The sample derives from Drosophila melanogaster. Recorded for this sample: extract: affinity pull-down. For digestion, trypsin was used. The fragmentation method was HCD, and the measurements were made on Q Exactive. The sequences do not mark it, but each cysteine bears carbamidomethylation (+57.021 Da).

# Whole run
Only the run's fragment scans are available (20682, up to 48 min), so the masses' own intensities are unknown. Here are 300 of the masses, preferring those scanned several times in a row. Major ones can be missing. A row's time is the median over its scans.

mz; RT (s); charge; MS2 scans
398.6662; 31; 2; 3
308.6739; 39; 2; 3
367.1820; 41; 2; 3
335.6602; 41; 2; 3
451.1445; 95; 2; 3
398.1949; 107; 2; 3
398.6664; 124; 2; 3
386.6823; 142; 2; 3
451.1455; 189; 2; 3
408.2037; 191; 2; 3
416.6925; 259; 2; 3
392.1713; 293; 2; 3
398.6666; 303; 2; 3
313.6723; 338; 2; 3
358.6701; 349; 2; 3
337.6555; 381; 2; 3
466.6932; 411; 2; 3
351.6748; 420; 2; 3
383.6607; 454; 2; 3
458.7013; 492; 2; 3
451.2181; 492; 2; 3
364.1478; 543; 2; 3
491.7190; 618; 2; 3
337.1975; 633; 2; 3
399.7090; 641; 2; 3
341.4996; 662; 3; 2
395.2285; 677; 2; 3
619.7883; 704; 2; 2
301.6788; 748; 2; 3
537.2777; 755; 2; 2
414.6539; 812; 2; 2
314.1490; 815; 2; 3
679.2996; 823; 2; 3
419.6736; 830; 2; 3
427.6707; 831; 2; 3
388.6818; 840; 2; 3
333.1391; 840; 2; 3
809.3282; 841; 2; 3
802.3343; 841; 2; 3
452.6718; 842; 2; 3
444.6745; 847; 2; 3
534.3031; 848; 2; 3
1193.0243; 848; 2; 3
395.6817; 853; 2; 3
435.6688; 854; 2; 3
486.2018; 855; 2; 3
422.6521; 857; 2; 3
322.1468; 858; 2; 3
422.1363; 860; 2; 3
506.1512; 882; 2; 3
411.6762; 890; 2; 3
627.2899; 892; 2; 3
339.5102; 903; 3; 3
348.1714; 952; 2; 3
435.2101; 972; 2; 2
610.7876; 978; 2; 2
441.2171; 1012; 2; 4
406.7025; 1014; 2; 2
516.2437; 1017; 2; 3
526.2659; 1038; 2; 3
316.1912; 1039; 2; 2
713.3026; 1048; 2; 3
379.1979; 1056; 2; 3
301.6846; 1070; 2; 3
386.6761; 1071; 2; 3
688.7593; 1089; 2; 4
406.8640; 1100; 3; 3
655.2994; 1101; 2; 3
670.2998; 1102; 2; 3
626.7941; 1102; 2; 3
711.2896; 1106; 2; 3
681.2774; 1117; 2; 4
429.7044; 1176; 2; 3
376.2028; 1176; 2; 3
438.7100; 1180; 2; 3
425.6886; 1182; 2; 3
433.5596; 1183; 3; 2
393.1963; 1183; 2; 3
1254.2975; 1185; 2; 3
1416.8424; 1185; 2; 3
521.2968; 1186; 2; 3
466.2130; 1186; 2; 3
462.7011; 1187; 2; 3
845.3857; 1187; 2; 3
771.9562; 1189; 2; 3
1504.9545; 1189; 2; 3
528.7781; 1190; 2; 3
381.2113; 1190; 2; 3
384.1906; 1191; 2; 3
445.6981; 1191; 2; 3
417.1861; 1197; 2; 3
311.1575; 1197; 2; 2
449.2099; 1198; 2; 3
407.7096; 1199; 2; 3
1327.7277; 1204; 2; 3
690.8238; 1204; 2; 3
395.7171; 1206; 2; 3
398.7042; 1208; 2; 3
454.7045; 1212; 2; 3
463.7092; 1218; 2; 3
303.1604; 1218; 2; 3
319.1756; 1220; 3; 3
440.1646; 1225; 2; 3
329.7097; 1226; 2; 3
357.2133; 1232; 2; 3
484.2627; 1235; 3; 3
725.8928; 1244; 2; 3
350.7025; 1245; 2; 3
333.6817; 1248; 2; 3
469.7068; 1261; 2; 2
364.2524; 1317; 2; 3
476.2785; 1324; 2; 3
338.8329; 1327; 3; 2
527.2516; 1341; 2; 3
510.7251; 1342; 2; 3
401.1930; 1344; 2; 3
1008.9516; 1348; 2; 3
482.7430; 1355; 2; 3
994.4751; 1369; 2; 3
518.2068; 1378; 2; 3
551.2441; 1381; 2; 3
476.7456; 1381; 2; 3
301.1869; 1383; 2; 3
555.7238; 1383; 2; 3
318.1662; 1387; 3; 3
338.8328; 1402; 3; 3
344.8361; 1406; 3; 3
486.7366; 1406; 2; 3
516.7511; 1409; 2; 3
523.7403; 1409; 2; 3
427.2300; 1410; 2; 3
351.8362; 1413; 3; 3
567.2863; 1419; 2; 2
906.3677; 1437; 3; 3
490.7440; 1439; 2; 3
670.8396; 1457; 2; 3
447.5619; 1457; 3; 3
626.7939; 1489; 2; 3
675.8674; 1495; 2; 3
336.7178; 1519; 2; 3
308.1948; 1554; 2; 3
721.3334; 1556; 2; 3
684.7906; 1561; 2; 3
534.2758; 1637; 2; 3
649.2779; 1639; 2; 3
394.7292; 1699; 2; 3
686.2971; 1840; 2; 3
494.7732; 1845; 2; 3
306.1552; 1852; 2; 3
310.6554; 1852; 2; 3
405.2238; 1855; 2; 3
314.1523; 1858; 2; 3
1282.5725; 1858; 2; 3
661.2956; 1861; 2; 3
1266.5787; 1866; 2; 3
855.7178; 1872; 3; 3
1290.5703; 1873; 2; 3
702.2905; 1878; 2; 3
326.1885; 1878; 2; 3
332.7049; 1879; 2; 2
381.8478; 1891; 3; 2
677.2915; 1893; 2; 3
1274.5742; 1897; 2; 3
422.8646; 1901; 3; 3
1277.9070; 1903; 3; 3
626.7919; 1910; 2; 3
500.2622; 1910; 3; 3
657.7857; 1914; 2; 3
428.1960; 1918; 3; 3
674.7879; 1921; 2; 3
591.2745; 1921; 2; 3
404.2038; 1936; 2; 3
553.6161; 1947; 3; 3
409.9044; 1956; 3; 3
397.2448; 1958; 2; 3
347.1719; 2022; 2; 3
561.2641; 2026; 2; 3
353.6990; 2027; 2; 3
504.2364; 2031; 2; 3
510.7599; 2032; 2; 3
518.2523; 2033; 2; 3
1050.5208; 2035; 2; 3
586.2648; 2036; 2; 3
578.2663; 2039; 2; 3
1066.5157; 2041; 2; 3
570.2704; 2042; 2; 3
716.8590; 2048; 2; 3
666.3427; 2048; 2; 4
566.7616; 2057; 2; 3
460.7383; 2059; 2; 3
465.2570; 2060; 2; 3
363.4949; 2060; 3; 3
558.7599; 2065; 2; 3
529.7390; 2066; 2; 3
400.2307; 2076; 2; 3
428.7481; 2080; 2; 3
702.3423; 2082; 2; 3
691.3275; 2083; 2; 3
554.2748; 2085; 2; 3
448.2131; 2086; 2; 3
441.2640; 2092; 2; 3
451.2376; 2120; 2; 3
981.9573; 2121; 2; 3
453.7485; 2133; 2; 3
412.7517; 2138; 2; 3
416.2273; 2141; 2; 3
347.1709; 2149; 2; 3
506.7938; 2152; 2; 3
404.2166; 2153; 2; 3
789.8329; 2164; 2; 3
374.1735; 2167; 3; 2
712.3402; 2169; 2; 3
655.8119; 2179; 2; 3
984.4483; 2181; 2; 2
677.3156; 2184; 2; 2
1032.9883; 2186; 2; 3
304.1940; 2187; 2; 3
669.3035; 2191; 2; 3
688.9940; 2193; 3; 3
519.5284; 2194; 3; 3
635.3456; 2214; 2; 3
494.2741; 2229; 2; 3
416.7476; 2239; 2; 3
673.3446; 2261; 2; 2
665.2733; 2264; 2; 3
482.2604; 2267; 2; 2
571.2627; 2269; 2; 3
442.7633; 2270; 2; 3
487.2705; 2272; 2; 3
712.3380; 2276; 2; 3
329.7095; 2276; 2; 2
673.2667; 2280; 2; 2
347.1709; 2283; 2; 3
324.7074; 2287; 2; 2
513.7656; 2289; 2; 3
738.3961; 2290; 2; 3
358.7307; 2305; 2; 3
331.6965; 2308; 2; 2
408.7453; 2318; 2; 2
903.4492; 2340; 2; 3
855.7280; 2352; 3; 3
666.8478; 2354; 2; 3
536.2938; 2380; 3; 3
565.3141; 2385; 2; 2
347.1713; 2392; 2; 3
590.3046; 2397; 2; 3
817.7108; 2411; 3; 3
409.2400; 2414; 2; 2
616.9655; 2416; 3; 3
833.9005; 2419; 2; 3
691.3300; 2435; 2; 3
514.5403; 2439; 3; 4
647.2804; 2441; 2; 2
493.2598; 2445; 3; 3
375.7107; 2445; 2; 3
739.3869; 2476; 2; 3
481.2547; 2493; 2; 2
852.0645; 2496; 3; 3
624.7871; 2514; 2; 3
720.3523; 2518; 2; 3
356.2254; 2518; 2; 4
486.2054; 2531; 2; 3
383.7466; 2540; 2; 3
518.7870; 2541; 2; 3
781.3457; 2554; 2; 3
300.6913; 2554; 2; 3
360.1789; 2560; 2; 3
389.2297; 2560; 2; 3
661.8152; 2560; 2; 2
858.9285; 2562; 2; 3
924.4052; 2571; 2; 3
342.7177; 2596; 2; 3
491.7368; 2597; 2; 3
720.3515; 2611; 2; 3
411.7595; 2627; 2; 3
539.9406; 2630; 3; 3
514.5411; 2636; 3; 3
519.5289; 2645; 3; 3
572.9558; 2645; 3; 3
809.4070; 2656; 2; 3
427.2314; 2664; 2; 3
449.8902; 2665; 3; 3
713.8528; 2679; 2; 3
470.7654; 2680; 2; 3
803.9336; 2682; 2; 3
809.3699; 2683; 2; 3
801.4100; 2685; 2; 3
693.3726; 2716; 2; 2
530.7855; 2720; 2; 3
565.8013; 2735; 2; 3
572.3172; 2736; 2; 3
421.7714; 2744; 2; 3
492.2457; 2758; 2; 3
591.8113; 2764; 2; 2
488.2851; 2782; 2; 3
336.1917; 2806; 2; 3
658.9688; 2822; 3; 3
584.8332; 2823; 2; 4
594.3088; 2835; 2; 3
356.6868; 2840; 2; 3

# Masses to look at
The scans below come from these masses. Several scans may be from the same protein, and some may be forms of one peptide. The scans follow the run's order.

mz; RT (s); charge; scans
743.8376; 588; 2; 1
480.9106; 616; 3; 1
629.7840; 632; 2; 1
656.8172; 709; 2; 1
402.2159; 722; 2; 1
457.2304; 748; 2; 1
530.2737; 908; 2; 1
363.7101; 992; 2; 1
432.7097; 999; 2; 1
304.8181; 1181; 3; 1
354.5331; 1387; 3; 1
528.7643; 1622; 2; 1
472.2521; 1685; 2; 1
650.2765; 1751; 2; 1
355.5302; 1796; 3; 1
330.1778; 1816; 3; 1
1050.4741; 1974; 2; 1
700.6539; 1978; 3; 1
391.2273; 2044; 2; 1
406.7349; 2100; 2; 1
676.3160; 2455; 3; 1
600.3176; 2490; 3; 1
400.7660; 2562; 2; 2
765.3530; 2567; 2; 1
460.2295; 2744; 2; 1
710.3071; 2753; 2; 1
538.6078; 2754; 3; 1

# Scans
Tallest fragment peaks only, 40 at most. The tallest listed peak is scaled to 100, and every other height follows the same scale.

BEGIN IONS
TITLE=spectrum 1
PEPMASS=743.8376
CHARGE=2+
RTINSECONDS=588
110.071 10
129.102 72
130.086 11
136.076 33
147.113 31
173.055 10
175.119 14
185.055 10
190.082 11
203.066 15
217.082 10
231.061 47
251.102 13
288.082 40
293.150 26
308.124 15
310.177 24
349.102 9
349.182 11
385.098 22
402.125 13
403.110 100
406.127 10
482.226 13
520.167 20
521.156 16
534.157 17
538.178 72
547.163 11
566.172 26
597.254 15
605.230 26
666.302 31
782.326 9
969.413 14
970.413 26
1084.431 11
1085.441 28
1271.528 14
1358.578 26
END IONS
Peak assignments:
175.119 → y1
349.182 → y3
666.302 → y6
969.413 → y9
970.413 → y9 iso1
1084.431 → y10
1085.441 → y10 iso1
Leading candidate: KSSVDSTDSTESSR via the M+1 peak, probability 90%

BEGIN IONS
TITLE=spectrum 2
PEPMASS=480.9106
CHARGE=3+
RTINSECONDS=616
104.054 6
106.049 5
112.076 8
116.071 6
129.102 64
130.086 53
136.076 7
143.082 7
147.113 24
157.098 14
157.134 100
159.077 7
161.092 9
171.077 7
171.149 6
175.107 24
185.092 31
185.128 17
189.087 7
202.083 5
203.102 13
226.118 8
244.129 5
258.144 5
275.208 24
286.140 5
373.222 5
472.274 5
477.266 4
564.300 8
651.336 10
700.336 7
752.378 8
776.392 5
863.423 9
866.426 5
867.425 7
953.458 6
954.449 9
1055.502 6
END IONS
Peak assignments:
129.102 → y1-H2O
130.086 → y1-NH3
147.113 → y1
157.134 → a2
161.092 → int(TS-CO)
171.077 → int(TS-H2O)
175.107 → int(TT-CO)
185.092 → int(TT-H2O)
185.128 → b2
189.087 → int(TS)
202.083 → int(SN)
203.102 → int(TT)
244.129 → int(DK)
275.208 → y2
477.266 → y4
564.300 → y5
651.336 → y6
752.378 → y7
866.426 → y8
953.458 → y9
Leading candidate: AITTTSNTSSSDKK, probability 99%

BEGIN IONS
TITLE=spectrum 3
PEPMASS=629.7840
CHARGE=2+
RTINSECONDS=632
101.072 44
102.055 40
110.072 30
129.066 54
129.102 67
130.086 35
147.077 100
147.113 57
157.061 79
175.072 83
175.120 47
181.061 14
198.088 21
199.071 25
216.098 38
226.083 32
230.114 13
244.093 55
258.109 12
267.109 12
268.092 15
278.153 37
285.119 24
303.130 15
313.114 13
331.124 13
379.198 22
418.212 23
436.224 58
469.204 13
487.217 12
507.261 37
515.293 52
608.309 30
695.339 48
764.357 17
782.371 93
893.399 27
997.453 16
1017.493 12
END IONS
Peak assignments:
101.072 → imm(Q)
129.066 → int(AG)
129.102 → y1-H2O
130.086 → y1-NH3
147.077 → a2
147.113 → y1
157.061 → b2-H2O
175.072 → b2
198.088 → int(SQ-H2O)
216.098 → int(SQ)
230.114 → int(TAG)
244.093 → b3-H2O
278.153 → y2
285.119 → int(SSQ-H2O)
303.130 → int(SSQ)
331.124 → b4-H2O
379.198 → y3
418.212 → y4-H2O
436.224 → y4
507.261 → y5
608.309 → y6
695.339 → y7
764.357 → y8-H2O
782.371 → y8
893.399 → y9-NH3
997.453 → y10
Leading candidate: SSSSQSSTAGTMK, probability 99%

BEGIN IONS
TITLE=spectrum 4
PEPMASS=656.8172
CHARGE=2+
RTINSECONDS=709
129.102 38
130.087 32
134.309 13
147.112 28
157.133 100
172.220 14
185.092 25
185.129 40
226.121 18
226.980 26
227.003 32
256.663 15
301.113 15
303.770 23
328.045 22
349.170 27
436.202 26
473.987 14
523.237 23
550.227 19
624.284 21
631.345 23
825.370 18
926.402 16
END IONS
Relative to scan 2, this peptide measures about 128.09 Da lighter. Recurring here: scan 2's b2 and y1. Shifted by that mass: that scan's y4 to 349.170 (y3 here), y5 to 436.202 (y4 here), y6 to 523.237 (y5 here), y7 to 624.284 (y6 here), y9 to 825.370 (y8 here).
Peak assignments:
129.102 → y1-H2O
130.087 → y1-NH3
147.112 → y1
157.133 → a2
185.129 → b2
349.170 → y3
436.202 → y4
523.237 → y5
624.284 → y6
825.370 → y8
926.402 → y9
Leading candidate: AITTTSNTSSSDK, probability 99%

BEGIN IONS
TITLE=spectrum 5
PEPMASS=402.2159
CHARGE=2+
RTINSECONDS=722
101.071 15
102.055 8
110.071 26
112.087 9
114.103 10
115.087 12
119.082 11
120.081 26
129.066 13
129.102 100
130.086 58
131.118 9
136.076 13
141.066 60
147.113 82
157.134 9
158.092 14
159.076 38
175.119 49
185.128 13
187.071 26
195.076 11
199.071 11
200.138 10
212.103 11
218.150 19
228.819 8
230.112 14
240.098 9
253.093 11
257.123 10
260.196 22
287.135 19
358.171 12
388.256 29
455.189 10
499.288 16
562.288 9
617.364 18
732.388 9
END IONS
Peak assignments:
101.071 → imm(Q)
129.102 → y1-H2O
130.086 → y1-NH3
147.113 → y1
159.076 → a2
187.071 → b2
257.123 → int(QGA)
260.196 → y2
287.135 → int(TQG)
358.171 → int(TQGA)
388.256 → y4
455.189 → b5-H2O
499.288 → y5-NH3
617.364 → y6
732.388 → y7
Leading candidate: ADTQGAIK, probability 99%

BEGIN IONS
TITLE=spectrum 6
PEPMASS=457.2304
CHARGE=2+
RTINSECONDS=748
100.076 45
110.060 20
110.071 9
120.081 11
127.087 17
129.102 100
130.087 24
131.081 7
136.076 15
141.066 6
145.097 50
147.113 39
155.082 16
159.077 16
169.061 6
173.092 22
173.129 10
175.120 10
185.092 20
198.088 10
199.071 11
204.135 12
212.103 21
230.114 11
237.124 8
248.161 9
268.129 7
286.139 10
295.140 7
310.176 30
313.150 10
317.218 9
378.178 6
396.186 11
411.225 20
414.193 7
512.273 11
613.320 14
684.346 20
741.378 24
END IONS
Peak assignments:
129.102 → y1-H2O
130.087 → y1-NH3
131.081 → int(TG-CO)
136.076 → imm(Y)
141.066 → int(TG-H2O)
145.097 → a2
147.113 → y1
155.082 → b2-H2O
159.077 → int(TG)
173.092 → b2
212.103 → b3-H2O
230.114 → b3
310.176 → y2
411.225 → y3
512.273 → y4
613.320 → y5
741.378 → y7
Leading candidate: ATGATTTYK, probability 90%

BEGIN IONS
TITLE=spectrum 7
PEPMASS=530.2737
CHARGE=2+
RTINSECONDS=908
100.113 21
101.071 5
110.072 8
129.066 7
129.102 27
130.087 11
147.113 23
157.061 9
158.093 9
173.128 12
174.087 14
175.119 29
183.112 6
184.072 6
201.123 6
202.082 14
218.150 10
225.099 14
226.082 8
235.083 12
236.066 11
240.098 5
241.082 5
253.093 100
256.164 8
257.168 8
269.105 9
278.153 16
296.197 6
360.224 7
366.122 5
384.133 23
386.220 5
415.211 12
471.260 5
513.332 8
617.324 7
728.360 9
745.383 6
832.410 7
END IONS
Peak assignments:
101.071 → imm(Q)
129.102 → y1-H2O
130.087 → y1-NH3
147.113 → y1
174.087 → a2
184.072 → b2-H2O
202.082 → b2
360.224 → y3
471.260 → y4-NH3
617.324 → y5
728.360 → y6-NH3
745.383 → y6
Leading candidate: NSLQEQNVK, probability 99%

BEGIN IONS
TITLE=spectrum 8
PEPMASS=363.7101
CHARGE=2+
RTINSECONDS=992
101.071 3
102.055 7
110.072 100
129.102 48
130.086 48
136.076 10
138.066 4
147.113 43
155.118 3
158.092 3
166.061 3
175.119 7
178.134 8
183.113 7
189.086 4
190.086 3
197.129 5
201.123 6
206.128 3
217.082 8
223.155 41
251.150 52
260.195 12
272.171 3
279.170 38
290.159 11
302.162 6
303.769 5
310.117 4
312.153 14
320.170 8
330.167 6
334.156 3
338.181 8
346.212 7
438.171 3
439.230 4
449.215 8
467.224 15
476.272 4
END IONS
Peak assignments: -
Leading candidate: no peptide assigned

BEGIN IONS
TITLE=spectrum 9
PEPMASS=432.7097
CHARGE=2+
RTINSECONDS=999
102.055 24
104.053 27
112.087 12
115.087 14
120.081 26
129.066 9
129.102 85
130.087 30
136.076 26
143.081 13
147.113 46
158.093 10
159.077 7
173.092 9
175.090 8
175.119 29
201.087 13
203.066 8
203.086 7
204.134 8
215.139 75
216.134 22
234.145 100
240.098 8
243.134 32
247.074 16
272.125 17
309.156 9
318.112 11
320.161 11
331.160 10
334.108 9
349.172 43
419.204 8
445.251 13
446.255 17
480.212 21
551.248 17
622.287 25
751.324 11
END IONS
Peak assignments:
102.055 → imm(E)
104.053 → imm(M)
115.087 → int(AA-CO)
129.102 → y1-H2O
130.087 → y1-NH3
143.081 → int(AA)
147.113 → y1
173.092 → int(EA-CO)
175.090 → int(AM-CO)
201.087 → int(EA)
203.066 → int(DS)
203.086 → int(AM)
215.139 → a2
216.134 → y2-H2O
234.145 → y2
243.134 → b2
247.074 → int(MD)
272.125 → int(EAA)
318.112 → int(AMD)
331.160 → y3-H2O
334.108 → int(MDS)
349.172 → y3
480.212 → y4
551.248 → y5
622.287 → y6
751.324 → y7
Leading candidate: IEAAMDSK, probability 99%

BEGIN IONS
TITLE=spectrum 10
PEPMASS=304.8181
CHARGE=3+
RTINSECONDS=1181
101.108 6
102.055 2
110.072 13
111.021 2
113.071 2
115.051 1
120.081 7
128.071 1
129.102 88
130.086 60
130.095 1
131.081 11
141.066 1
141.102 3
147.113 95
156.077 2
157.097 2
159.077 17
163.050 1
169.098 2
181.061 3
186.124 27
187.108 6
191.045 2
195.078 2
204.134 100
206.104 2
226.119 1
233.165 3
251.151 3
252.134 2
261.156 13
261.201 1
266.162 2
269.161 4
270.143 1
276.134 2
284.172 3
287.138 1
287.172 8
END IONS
Peak assignments:
101.108 → imm(K)
102.055 → imm(E)
110.072 → imm(H)
129.102 → a2
130.086 → y1-NH3
147.113 → y1
157.097 → b2
251.151 → int(LH)
266.162 → y2-H2O
284.172 → y2
Leading candidate: GVEDDLHK, probability 35% / other, probability 65%

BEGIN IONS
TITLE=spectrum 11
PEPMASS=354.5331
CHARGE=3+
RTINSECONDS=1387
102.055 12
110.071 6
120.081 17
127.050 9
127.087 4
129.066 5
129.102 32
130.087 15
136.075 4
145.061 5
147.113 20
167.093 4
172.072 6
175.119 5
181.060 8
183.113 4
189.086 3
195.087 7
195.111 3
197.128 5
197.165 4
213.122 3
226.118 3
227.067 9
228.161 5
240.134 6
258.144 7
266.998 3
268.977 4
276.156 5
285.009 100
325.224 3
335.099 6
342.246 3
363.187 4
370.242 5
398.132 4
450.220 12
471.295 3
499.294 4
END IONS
Peak assignments:
102.055 → imm(E)
129.102 → y1-H2O
130.087 → y1-NH3
147.113 → y1
258.144 → y2-H2O
276.156 → y2
363.187 → y3
370.242 → b4
450.220 → y4
471.295 → a5
499.294 → b5
Leading candidate: KLGAEISSEK, probability 99%

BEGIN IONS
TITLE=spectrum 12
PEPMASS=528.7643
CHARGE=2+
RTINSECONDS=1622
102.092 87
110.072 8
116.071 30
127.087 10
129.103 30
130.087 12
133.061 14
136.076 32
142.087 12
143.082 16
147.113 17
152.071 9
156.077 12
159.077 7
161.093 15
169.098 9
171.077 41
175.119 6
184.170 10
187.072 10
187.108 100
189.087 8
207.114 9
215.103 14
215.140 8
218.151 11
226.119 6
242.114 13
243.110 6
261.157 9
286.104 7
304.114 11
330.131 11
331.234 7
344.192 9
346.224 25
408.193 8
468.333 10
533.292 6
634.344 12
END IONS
Peak assignments:
129.103 → y1-H2O
130.087 → y1-NH3
136.076 → imm(Y)
147.113 → y1
161.093 → a2
171.077 → b2-H2O
189.087 → b2
218.151 → y2
242.114 → b3-H2O
286.104 → int(TSD-H2O)
304.114 → int(TSD)
331.234 → y3
533.292 → y5
634.344 → y6
Leading candidate: STAYTSDLAK, probability 99%

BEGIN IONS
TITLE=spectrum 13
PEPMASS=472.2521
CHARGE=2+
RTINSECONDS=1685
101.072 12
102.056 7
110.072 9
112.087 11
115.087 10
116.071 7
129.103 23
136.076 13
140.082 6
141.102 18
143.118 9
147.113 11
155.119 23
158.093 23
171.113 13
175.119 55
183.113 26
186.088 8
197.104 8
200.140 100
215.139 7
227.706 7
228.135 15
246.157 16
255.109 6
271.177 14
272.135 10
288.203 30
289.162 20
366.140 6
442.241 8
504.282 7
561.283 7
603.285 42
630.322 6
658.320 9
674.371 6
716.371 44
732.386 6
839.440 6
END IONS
Peak assignments:
101.072 → imm(Q)
102.056 → imm(E)
112.087 → imm(R-NH3)
143.118 → int(LG-CO)
158.093 → y1-NH3
171.113 → int(LG)
175.119 → y1
186.088 → int(GQ)
200.140 → a2
228.135 → b2
272.135 → y2-NH3
289.162 → y2
603.285 → y5
716.371 → y6
Leading candidate: NILGQENR, probability 98%

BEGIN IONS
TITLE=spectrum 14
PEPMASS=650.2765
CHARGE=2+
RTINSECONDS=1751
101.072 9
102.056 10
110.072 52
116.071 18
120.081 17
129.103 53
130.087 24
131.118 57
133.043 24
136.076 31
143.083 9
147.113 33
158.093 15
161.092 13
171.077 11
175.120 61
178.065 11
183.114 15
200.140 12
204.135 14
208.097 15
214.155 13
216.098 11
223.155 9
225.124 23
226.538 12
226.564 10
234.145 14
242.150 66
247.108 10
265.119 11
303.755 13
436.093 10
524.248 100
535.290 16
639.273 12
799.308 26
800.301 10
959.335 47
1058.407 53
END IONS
Peak assignments:
101.072 → imm(Q)
102.056 → imm(E)
133.043 → imm(C(cam))
136.076 → imm(Y)
158.093 → y1-NH3
175.120 → y1
214.155 → a2
225.124 → b2-NH3
242.150 → b2
524.248 → y4
639.273 → y5
799.308 → y6
959.335 → y7
1058.407 → y8
Leading candidate: IQVCCDGYER, probability 99%

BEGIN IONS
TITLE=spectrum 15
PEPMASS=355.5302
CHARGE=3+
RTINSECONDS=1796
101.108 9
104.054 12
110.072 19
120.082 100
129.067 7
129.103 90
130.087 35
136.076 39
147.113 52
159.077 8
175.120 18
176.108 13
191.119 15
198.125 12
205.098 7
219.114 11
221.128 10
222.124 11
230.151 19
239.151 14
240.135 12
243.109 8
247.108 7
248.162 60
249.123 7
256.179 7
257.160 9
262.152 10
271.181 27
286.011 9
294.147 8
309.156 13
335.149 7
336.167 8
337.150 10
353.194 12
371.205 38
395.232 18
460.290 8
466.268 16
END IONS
Peak assignments:
101.108 → a1
120.082 → imm(F)
129.103 → y1-H2O
130.087 → y1-NH3
147.113 → y1
191.119 → int(AF-CO)
219.114 → int(AF)
221.128 → int(FT-CO)
230.151 → y2-H2O
239.151 → b2-H2O
240.135 → b2-NH3
243.109 → int(QN)
248.162 → y2
249.123 → int(FT)
257.160 → b2
353.194 → b3-H2O
371.205 → b3
395.232 → y3
466.268 → y4
Leading candidate: KQNLDAFTK, probability 99%

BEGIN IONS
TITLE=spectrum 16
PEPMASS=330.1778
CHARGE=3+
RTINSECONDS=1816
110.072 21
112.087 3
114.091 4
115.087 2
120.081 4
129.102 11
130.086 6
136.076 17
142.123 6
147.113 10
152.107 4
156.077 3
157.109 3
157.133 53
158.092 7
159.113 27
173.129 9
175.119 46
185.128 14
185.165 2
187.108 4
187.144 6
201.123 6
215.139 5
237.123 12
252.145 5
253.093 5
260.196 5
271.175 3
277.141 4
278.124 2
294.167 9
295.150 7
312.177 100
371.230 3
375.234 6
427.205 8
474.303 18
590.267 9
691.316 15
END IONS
Peak assignments:
110.072 → imm(H)
112.087 → imm(R-NH3)
136.076 → imm(Y)
157.109 → y1-H2O
157.133 → a2
158.092 → y1-NH3
175.119 → y1
185.128 → b2
187.144 → int(LT-CO)
215.139 → int(LT)
253.093 → int(DH)
294.167 → y2-H2O
295.150 → y2-NH3
312.177 → y2
427.205 → y3
590.267 → y4
691.316 → y5
Leading candidate: IALTYDHR, probability 99%

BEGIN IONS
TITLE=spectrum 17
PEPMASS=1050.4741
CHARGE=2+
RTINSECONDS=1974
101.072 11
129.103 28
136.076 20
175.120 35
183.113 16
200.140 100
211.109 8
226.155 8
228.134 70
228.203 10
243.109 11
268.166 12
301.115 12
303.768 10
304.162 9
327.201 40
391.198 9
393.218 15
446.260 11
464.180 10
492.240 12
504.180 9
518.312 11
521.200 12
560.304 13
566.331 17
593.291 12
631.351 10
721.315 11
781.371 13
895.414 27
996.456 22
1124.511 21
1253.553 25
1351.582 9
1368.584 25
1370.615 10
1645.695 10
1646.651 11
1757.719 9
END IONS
Peak assignments:
101.072 → imm(Q)
136.076 → imm(Y)
175.120 → y1
200.140 → a2
211.109 → b2-NH3
228.134 → b2
243.109 → int(QN)
304.162 → y2
327.201 → b3
391.198 → y3
492.240 → y4
521.200 → int(QNYD)
593.291 → y5
781.371 → y7
895.414 → y8
996.456 → y9
1124.511 → y10
1253.553 → y11
1351.582 → y12-NH3
1368.584 → y12
1645.695 → y14
Leading candidate: NLVQNYDEQTNSTTTSER, probability 99%

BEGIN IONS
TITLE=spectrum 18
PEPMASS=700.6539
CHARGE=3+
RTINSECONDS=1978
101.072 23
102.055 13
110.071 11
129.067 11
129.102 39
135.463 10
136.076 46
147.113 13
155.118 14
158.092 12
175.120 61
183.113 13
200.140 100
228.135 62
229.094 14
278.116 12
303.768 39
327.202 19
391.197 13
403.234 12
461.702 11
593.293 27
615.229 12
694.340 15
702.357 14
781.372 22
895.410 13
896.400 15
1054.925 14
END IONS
The same neutral mass as scan 17, at another charge and at about the same time. Shared peaks include scan 17's b2, b3, y1, y3, y5, y7 and y8.
Peak assignments:
101.072 → imm(Q)
102.055 → imm(E)
136.076 → imm(Y)
158.092 → y1-NH3
175.120 → y1
200.140 → a2
228.135 → b2
278.116 → int(NY)
327.202 → b3
391.197 → y3
593.293 → y5
694.340 → y6
781.372 → y7
895.410 → y8
Leading candidate: NLVQNYDEQTNSTTTSER, probability 90%

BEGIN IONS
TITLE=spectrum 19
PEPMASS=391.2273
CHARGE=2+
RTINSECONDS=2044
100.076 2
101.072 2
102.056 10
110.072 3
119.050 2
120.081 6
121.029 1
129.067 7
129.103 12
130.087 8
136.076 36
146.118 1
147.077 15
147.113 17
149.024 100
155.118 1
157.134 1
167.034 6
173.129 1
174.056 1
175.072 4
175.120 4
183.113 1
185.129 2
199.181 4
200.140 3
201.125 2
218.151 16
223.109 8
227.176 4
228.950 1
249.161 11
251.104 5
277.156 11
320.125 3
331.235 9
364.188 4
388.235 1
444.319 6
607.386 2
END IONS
Peak assignments:
129.103 → y1-H2O
130.087 → y1-NH3
136.076 → imm(Y)
147.077 → a2
147.113 → y1
175.072 → b2
200.140 → y2-H2O
201.125 → y2-NH3
218.151 → y2
320.125 → b3-H2O
331.235 → y3
364.188 → int(SYL)
444.319 → y4
607.386 → y5
Leading candidate: SSYLLAK, probability 99%

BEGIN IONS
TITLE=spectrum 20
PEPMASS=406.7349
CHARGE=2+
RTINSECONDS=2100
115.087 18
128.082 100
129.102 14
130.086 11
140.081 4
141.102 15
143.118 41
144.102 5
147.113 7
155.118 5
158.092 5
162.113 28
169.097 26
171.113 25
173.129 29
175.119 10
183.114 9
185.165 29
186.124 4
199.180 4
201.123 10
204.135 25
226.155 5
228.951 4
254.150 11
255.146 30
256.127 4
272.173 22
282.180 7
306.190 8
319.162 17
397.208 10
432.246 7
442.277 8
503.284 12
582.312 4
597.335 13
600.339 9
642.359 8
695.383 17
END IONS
Peak assignments: -
Leading candidate: no confident match

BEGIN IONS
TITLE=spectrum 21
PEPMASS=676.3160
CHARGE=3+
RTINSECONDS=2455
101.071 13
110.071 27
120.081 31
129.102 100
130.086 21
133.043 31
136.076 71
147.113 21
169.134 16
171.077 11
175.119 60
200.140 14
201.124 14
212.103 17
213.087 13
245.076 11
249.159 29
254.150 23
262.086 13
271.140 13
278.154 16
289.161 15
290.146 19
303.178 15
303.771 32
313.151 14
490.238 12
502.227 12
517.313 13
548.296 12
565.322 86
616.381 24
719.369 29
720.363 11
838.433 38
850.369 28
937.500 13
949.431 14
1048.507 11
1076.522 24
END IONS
Peak assignments:
110.071 → imm(H)
133.043 → imm(C(cam))
175.119 → y1
313.151 → int(PNT)
548.296 → y5-NH3
565.322 → y5
838.433 → y7
937.500 → y8
Leading candidate: N(deam)GICTAPNTCVCIPGHVR, probability 45% / NGICTAPN(deam)TCVCIPGHVR, probability 5% / NGICTAPNTCVCIPGHVR via the M+1 peak, probability 5% / other, probability 45%

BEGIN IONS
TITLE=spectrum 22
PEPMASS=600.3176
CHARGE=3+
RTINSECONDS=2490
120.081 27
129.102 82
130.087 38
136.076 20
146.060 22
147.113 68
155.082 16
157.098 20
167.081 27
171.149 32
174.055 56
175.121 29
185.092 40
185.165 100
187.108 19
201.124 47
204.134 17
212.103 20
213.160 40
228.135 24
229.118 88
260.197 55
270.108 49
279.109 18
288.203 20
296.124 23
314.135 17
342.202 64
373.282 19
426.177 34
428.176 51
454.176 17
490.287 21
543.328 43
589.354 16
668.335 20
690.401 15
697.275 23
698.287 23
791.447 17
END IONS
Peak assignments:
129.102 → y1-H2O
130.087 → y1-NH3
147.113 → y1
185.165 → a2
213.160 → b2
260.197 → y2
270.108 → int(PGD)
296.124 → int(PSE-H2O)
314.135 → int(PSE)
428.176 → int(PSEN)
490.287 → y4
589.354 → y5
690.401 → y6
791.447 → y7
Leading candidate: IVPSENPGDVTTVETIK, probability 90%

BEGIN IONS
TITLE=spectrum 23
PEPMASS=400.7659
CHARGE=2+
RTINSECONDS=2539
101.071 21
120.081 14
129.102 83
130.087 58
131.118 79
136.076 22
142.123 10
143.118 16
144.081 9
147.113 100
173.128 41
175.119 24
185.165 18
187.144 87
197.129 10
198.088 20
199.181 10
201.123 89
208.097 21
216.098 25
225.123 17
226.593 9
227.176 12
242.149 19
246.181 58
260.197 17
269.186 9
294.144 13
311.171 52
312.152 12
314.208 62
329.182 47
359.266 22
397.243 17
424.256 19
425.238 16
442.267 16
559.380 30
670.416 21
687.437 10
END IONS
Peak assignments:
101.071 → imm(Q)
129.102 → y1-H2O
130.087 → y1-NH3
147.113 → y1
173.128 → int(SL-CO)
198.088 → int(QS-H2O)
199.181 → int(LL-CO)
201.123 → int(SL)
216.098 → int(QS)
225.123 → b2-NH3
227.176 → int(LL)
242.149 → b2
246.181 → y2
311.171 → b3-H2O
312.152 → b3-NH3
314.208 → int(SLL)
329.182 → b3
359.266 → y3
424.256 → b4-H2O
425.238 → b4-NH3
442.267 → b4
559.380 → y5
670.416 → y6-NH3
687.437 → y6
Leading candidate: LQSLLVK, probability 99%

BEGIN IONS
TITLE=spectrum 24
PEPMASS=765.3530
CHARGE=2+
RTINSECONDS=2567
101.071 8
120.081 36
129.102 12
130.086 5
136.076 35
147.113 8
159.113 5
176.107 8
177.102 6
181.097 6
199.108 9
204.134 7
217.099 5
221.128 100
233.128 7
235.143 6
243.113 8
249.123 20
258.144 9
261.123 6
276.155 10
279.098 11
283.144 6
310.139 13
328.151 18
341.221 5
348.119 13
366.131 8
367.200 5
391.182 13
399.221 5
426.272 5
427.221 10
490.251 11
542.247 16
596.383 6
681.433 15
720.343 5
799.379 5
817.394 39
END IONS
Peak assignments:
120.081 → imm(F)
129.102 → y1-H2O
130.086 → y1-NH3
136.076 → imm(Y)
147.113 → y1
181.097 → int(PT-H2O)
199.108 → int(PT)
221.128 → a2
249.123 → b2
258.144 → y2-H2O
276.155 → y2
279.098 → int(YD)
310.139 → int(PTE-H2O)
328.151 → int(PTE)
348.119 → int(YDS-H2O)
366.131 → int(YDS)
391.182 → y3
427.221 → int(VPTE)
490.251 → y4
542.247 → int(PTEVD)
720.343 → y6
799.379 → y7-H2O
817.394 → y7
Leading candidate: TFYDSVPTEVDEK, probability 99%

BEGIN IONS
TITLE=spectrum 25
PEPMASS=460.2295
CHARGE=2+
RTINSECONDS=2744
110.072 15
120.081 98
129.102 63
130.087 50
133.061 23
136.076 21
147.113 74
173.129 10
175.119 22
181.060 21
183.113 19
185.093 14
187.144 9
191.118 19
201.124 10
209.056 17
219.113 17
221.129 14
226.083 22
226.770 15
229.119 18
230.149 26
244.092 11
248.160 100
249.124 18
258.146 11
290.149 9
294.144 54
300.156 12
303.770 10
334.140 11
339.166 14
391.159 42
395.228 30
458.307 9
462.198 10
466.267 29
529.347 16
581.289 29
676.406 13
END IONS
Relative to scan 15, this peptide measures about 145.12 Da lighter. The peaks in common include that scan's y1, y2, y3 and y4. Moved by the same mass: scan 15's b3 to 226.083 (b2 here).
Peak assignments:
120.081 → imm(F)
129.102 → y1-H2O
130.087 → y1-NH3
147.113 → y1
191.118 → int(AF-CO)
201.124 → int(LD-CO)
209.056 → b2-NH3
219.113 → int(AF)
221.129 → int(FT-CO)
226.083 → b2
229.119 → int(LD)
230.149 → y2-H2O
248.160 → y2
249.124 → int(FT)
300.156 → int(LDA)
334.140 → int(DAF)
339.166 → b3
395.228 → y3
466.267 → y4
581.289 → y5
Leading candidate: (pyro)-QNLDAFTK, probability 99%

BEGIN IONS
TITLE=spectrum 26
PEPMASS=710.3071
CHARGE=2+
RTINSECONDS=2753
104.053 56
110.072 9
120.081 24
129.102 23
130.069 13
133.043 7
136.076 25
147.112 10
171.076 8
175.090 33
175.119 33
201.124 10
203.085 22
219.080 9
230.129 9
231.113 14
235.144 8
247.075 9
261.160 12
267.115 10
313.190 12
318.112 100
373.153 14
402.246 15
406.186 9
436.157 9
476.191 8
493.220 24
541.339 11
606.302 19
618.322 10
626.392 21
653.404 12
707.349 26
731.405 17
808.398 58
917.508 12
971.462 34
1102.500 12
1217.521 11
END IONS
Peak assignments:
104.053 → imm(M)
133.043 → imm(C(cam))
136.076 → imm(Y)
175.090 → a2
175.119 → y1
201.124 → int(LS)
203.085 → b2
219.080 → int(DM-CO)
247.075 → int(DM)
318.112 → b3
406.186 → y3
476.191 → y4-NH3
493.220 → y4
606.302 → y5
707.349 → y6
808.398 → y7
971.462 → y8
1102.500 → y9
1217.521 → y10
Leading candidate: MADMYTTLSACR, probability 99%

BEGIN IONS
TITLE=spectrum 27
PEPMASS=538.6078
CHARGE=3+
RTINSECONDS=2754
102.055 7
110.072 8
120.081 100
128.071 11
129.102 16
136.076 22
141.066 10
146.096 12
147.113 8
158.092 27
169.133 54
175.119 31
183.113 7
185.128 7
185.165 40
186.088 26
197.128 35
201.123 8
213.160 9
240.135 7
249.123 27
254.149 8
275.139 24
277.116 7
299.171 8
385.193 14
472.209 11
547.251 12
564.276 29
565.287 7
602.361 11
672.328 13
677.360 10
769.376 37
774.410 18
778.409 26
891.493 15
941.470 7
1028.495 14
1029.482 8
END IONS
Peak assignments:
102.055 → imm(E)
110.072 → imm(H)
120.081 → imm(F)
158.092 → y1-NH3
175.119 → y1
249.123 → a2
277.116 → b2
385.193 → y6++
472.209 → y3
672.328 → y5
769.376 → y6
941.470 → y8
1028.495 → y9
Leading candidate: FEPVISATPSLHCR, probability 99%

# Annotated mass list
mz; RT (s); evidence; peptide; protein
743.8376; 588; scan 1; KSSVDSTDSTESSR via the M+1 peak; Uncharacterized protein, isoform B (A0A0B4LH29)
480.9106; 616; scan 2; AITTTSNTSSSDKK; Uncharacterized protein, isoform B (A0A0B4LH29)
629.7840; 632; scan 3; SSSSQSSTAGTMK; Dhrs4
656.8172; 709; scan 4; AITTTSNTSSSDK; Uncharacterized protein, isoform B (A0A0B4LH29)
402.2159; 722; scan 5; ADTQGAIK; zda
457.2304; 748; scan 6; ATGATTTYK; Uncharacterized protein, isoform B (A0A0B4LH29)
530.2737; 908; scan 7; NSLQEQNVK; Uncharacterized protein, isoform B (A0A0B4LH29)
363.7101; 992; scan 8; unlabelled; -
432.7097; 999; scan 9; IEAAMDSK; a variant or close relative of Pp2A-29B
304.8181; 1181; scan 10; GVEDDLHK (only a guess); eIF3m, if the peptide is right
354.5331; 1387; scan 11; KLGAEISSEK; eIF3m
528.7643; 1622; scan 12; STAYTSDLAK; Oadh
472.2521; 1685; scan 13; NILGQENR; Ivd
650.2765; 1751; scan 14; IQVCCDGYER; NimB2
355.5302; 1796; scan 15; KQNLDAFTK; Dlst
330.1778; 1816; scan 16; IALTYDHR; Dlst
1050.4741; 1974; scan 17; NLVQNYDEQTNSTTTSER; Uncharacterized protein, isoform B (A0A0B4LH29)
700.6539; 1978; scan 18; NLVQNYDEQTNSTTTSER; Uncharacterized protein, isoform B (A0A0B4LH29)
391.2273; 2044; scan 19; SSYLLAK; Dhrs4
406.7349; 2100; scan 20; unlabelled; -
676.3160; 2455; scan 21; N(deam)GICTAPNTCVCIPGHVR (only a guess); NimB2, if the peptide is right
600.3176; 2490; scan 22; IVPSENPGDVTTVETIK; Uncharacterized protein, isoform B (A0A0B4LH29)
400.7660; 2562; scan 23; LQSLLVK; Ero1L
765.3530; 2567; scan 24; TFYDSVPTEVDEK; Uncharacterized protein, isoform B (A0A0B4LH29)
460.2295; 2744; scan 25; (pyro)-QNLDAFTK; Dlst
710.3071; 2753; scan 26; MADMYTTLSACR; Ivd
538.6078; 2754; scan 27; FEPVISATPSLHCR; Adipose-secreted signaling protein (Q9VSK4)

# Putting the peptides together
- Scans 1, 2, 4, 6, 7, 17, 18, 22 and 24: 8 peptides of Uncharacterized protein, isoform B (CG9480, A0A0B4LH29). These scans cover residues 24-32, 123-135, 150-163, 172-189, 209-231 and 328-344 of its 440 residues.
- Scans 3 and 19: 2 peptides of Dehydrogenase/reductase 4 (Dhrs4, Q9VRJ4). These scans cover residues 55-67 and 183-189 of its 317 residues.
- Scans 13 and 26: 2 peptides of Isovaleryl-CoA dehydrogenase, mitochondrial (Ivd, Q9VSL9). These scans cover residues 261-268 and 323-334 of its 420 residues.
- Scans 15, 16 and 25: 3 peptides of Dihydrolipoyllysine-residue succinyltransferase component of 2-oxoglutarate dehydrogenase complex, mitochondrial (Dlst, Q9VGQ1). These scans cover residues 281-289 and 433-440 of its 468 residues.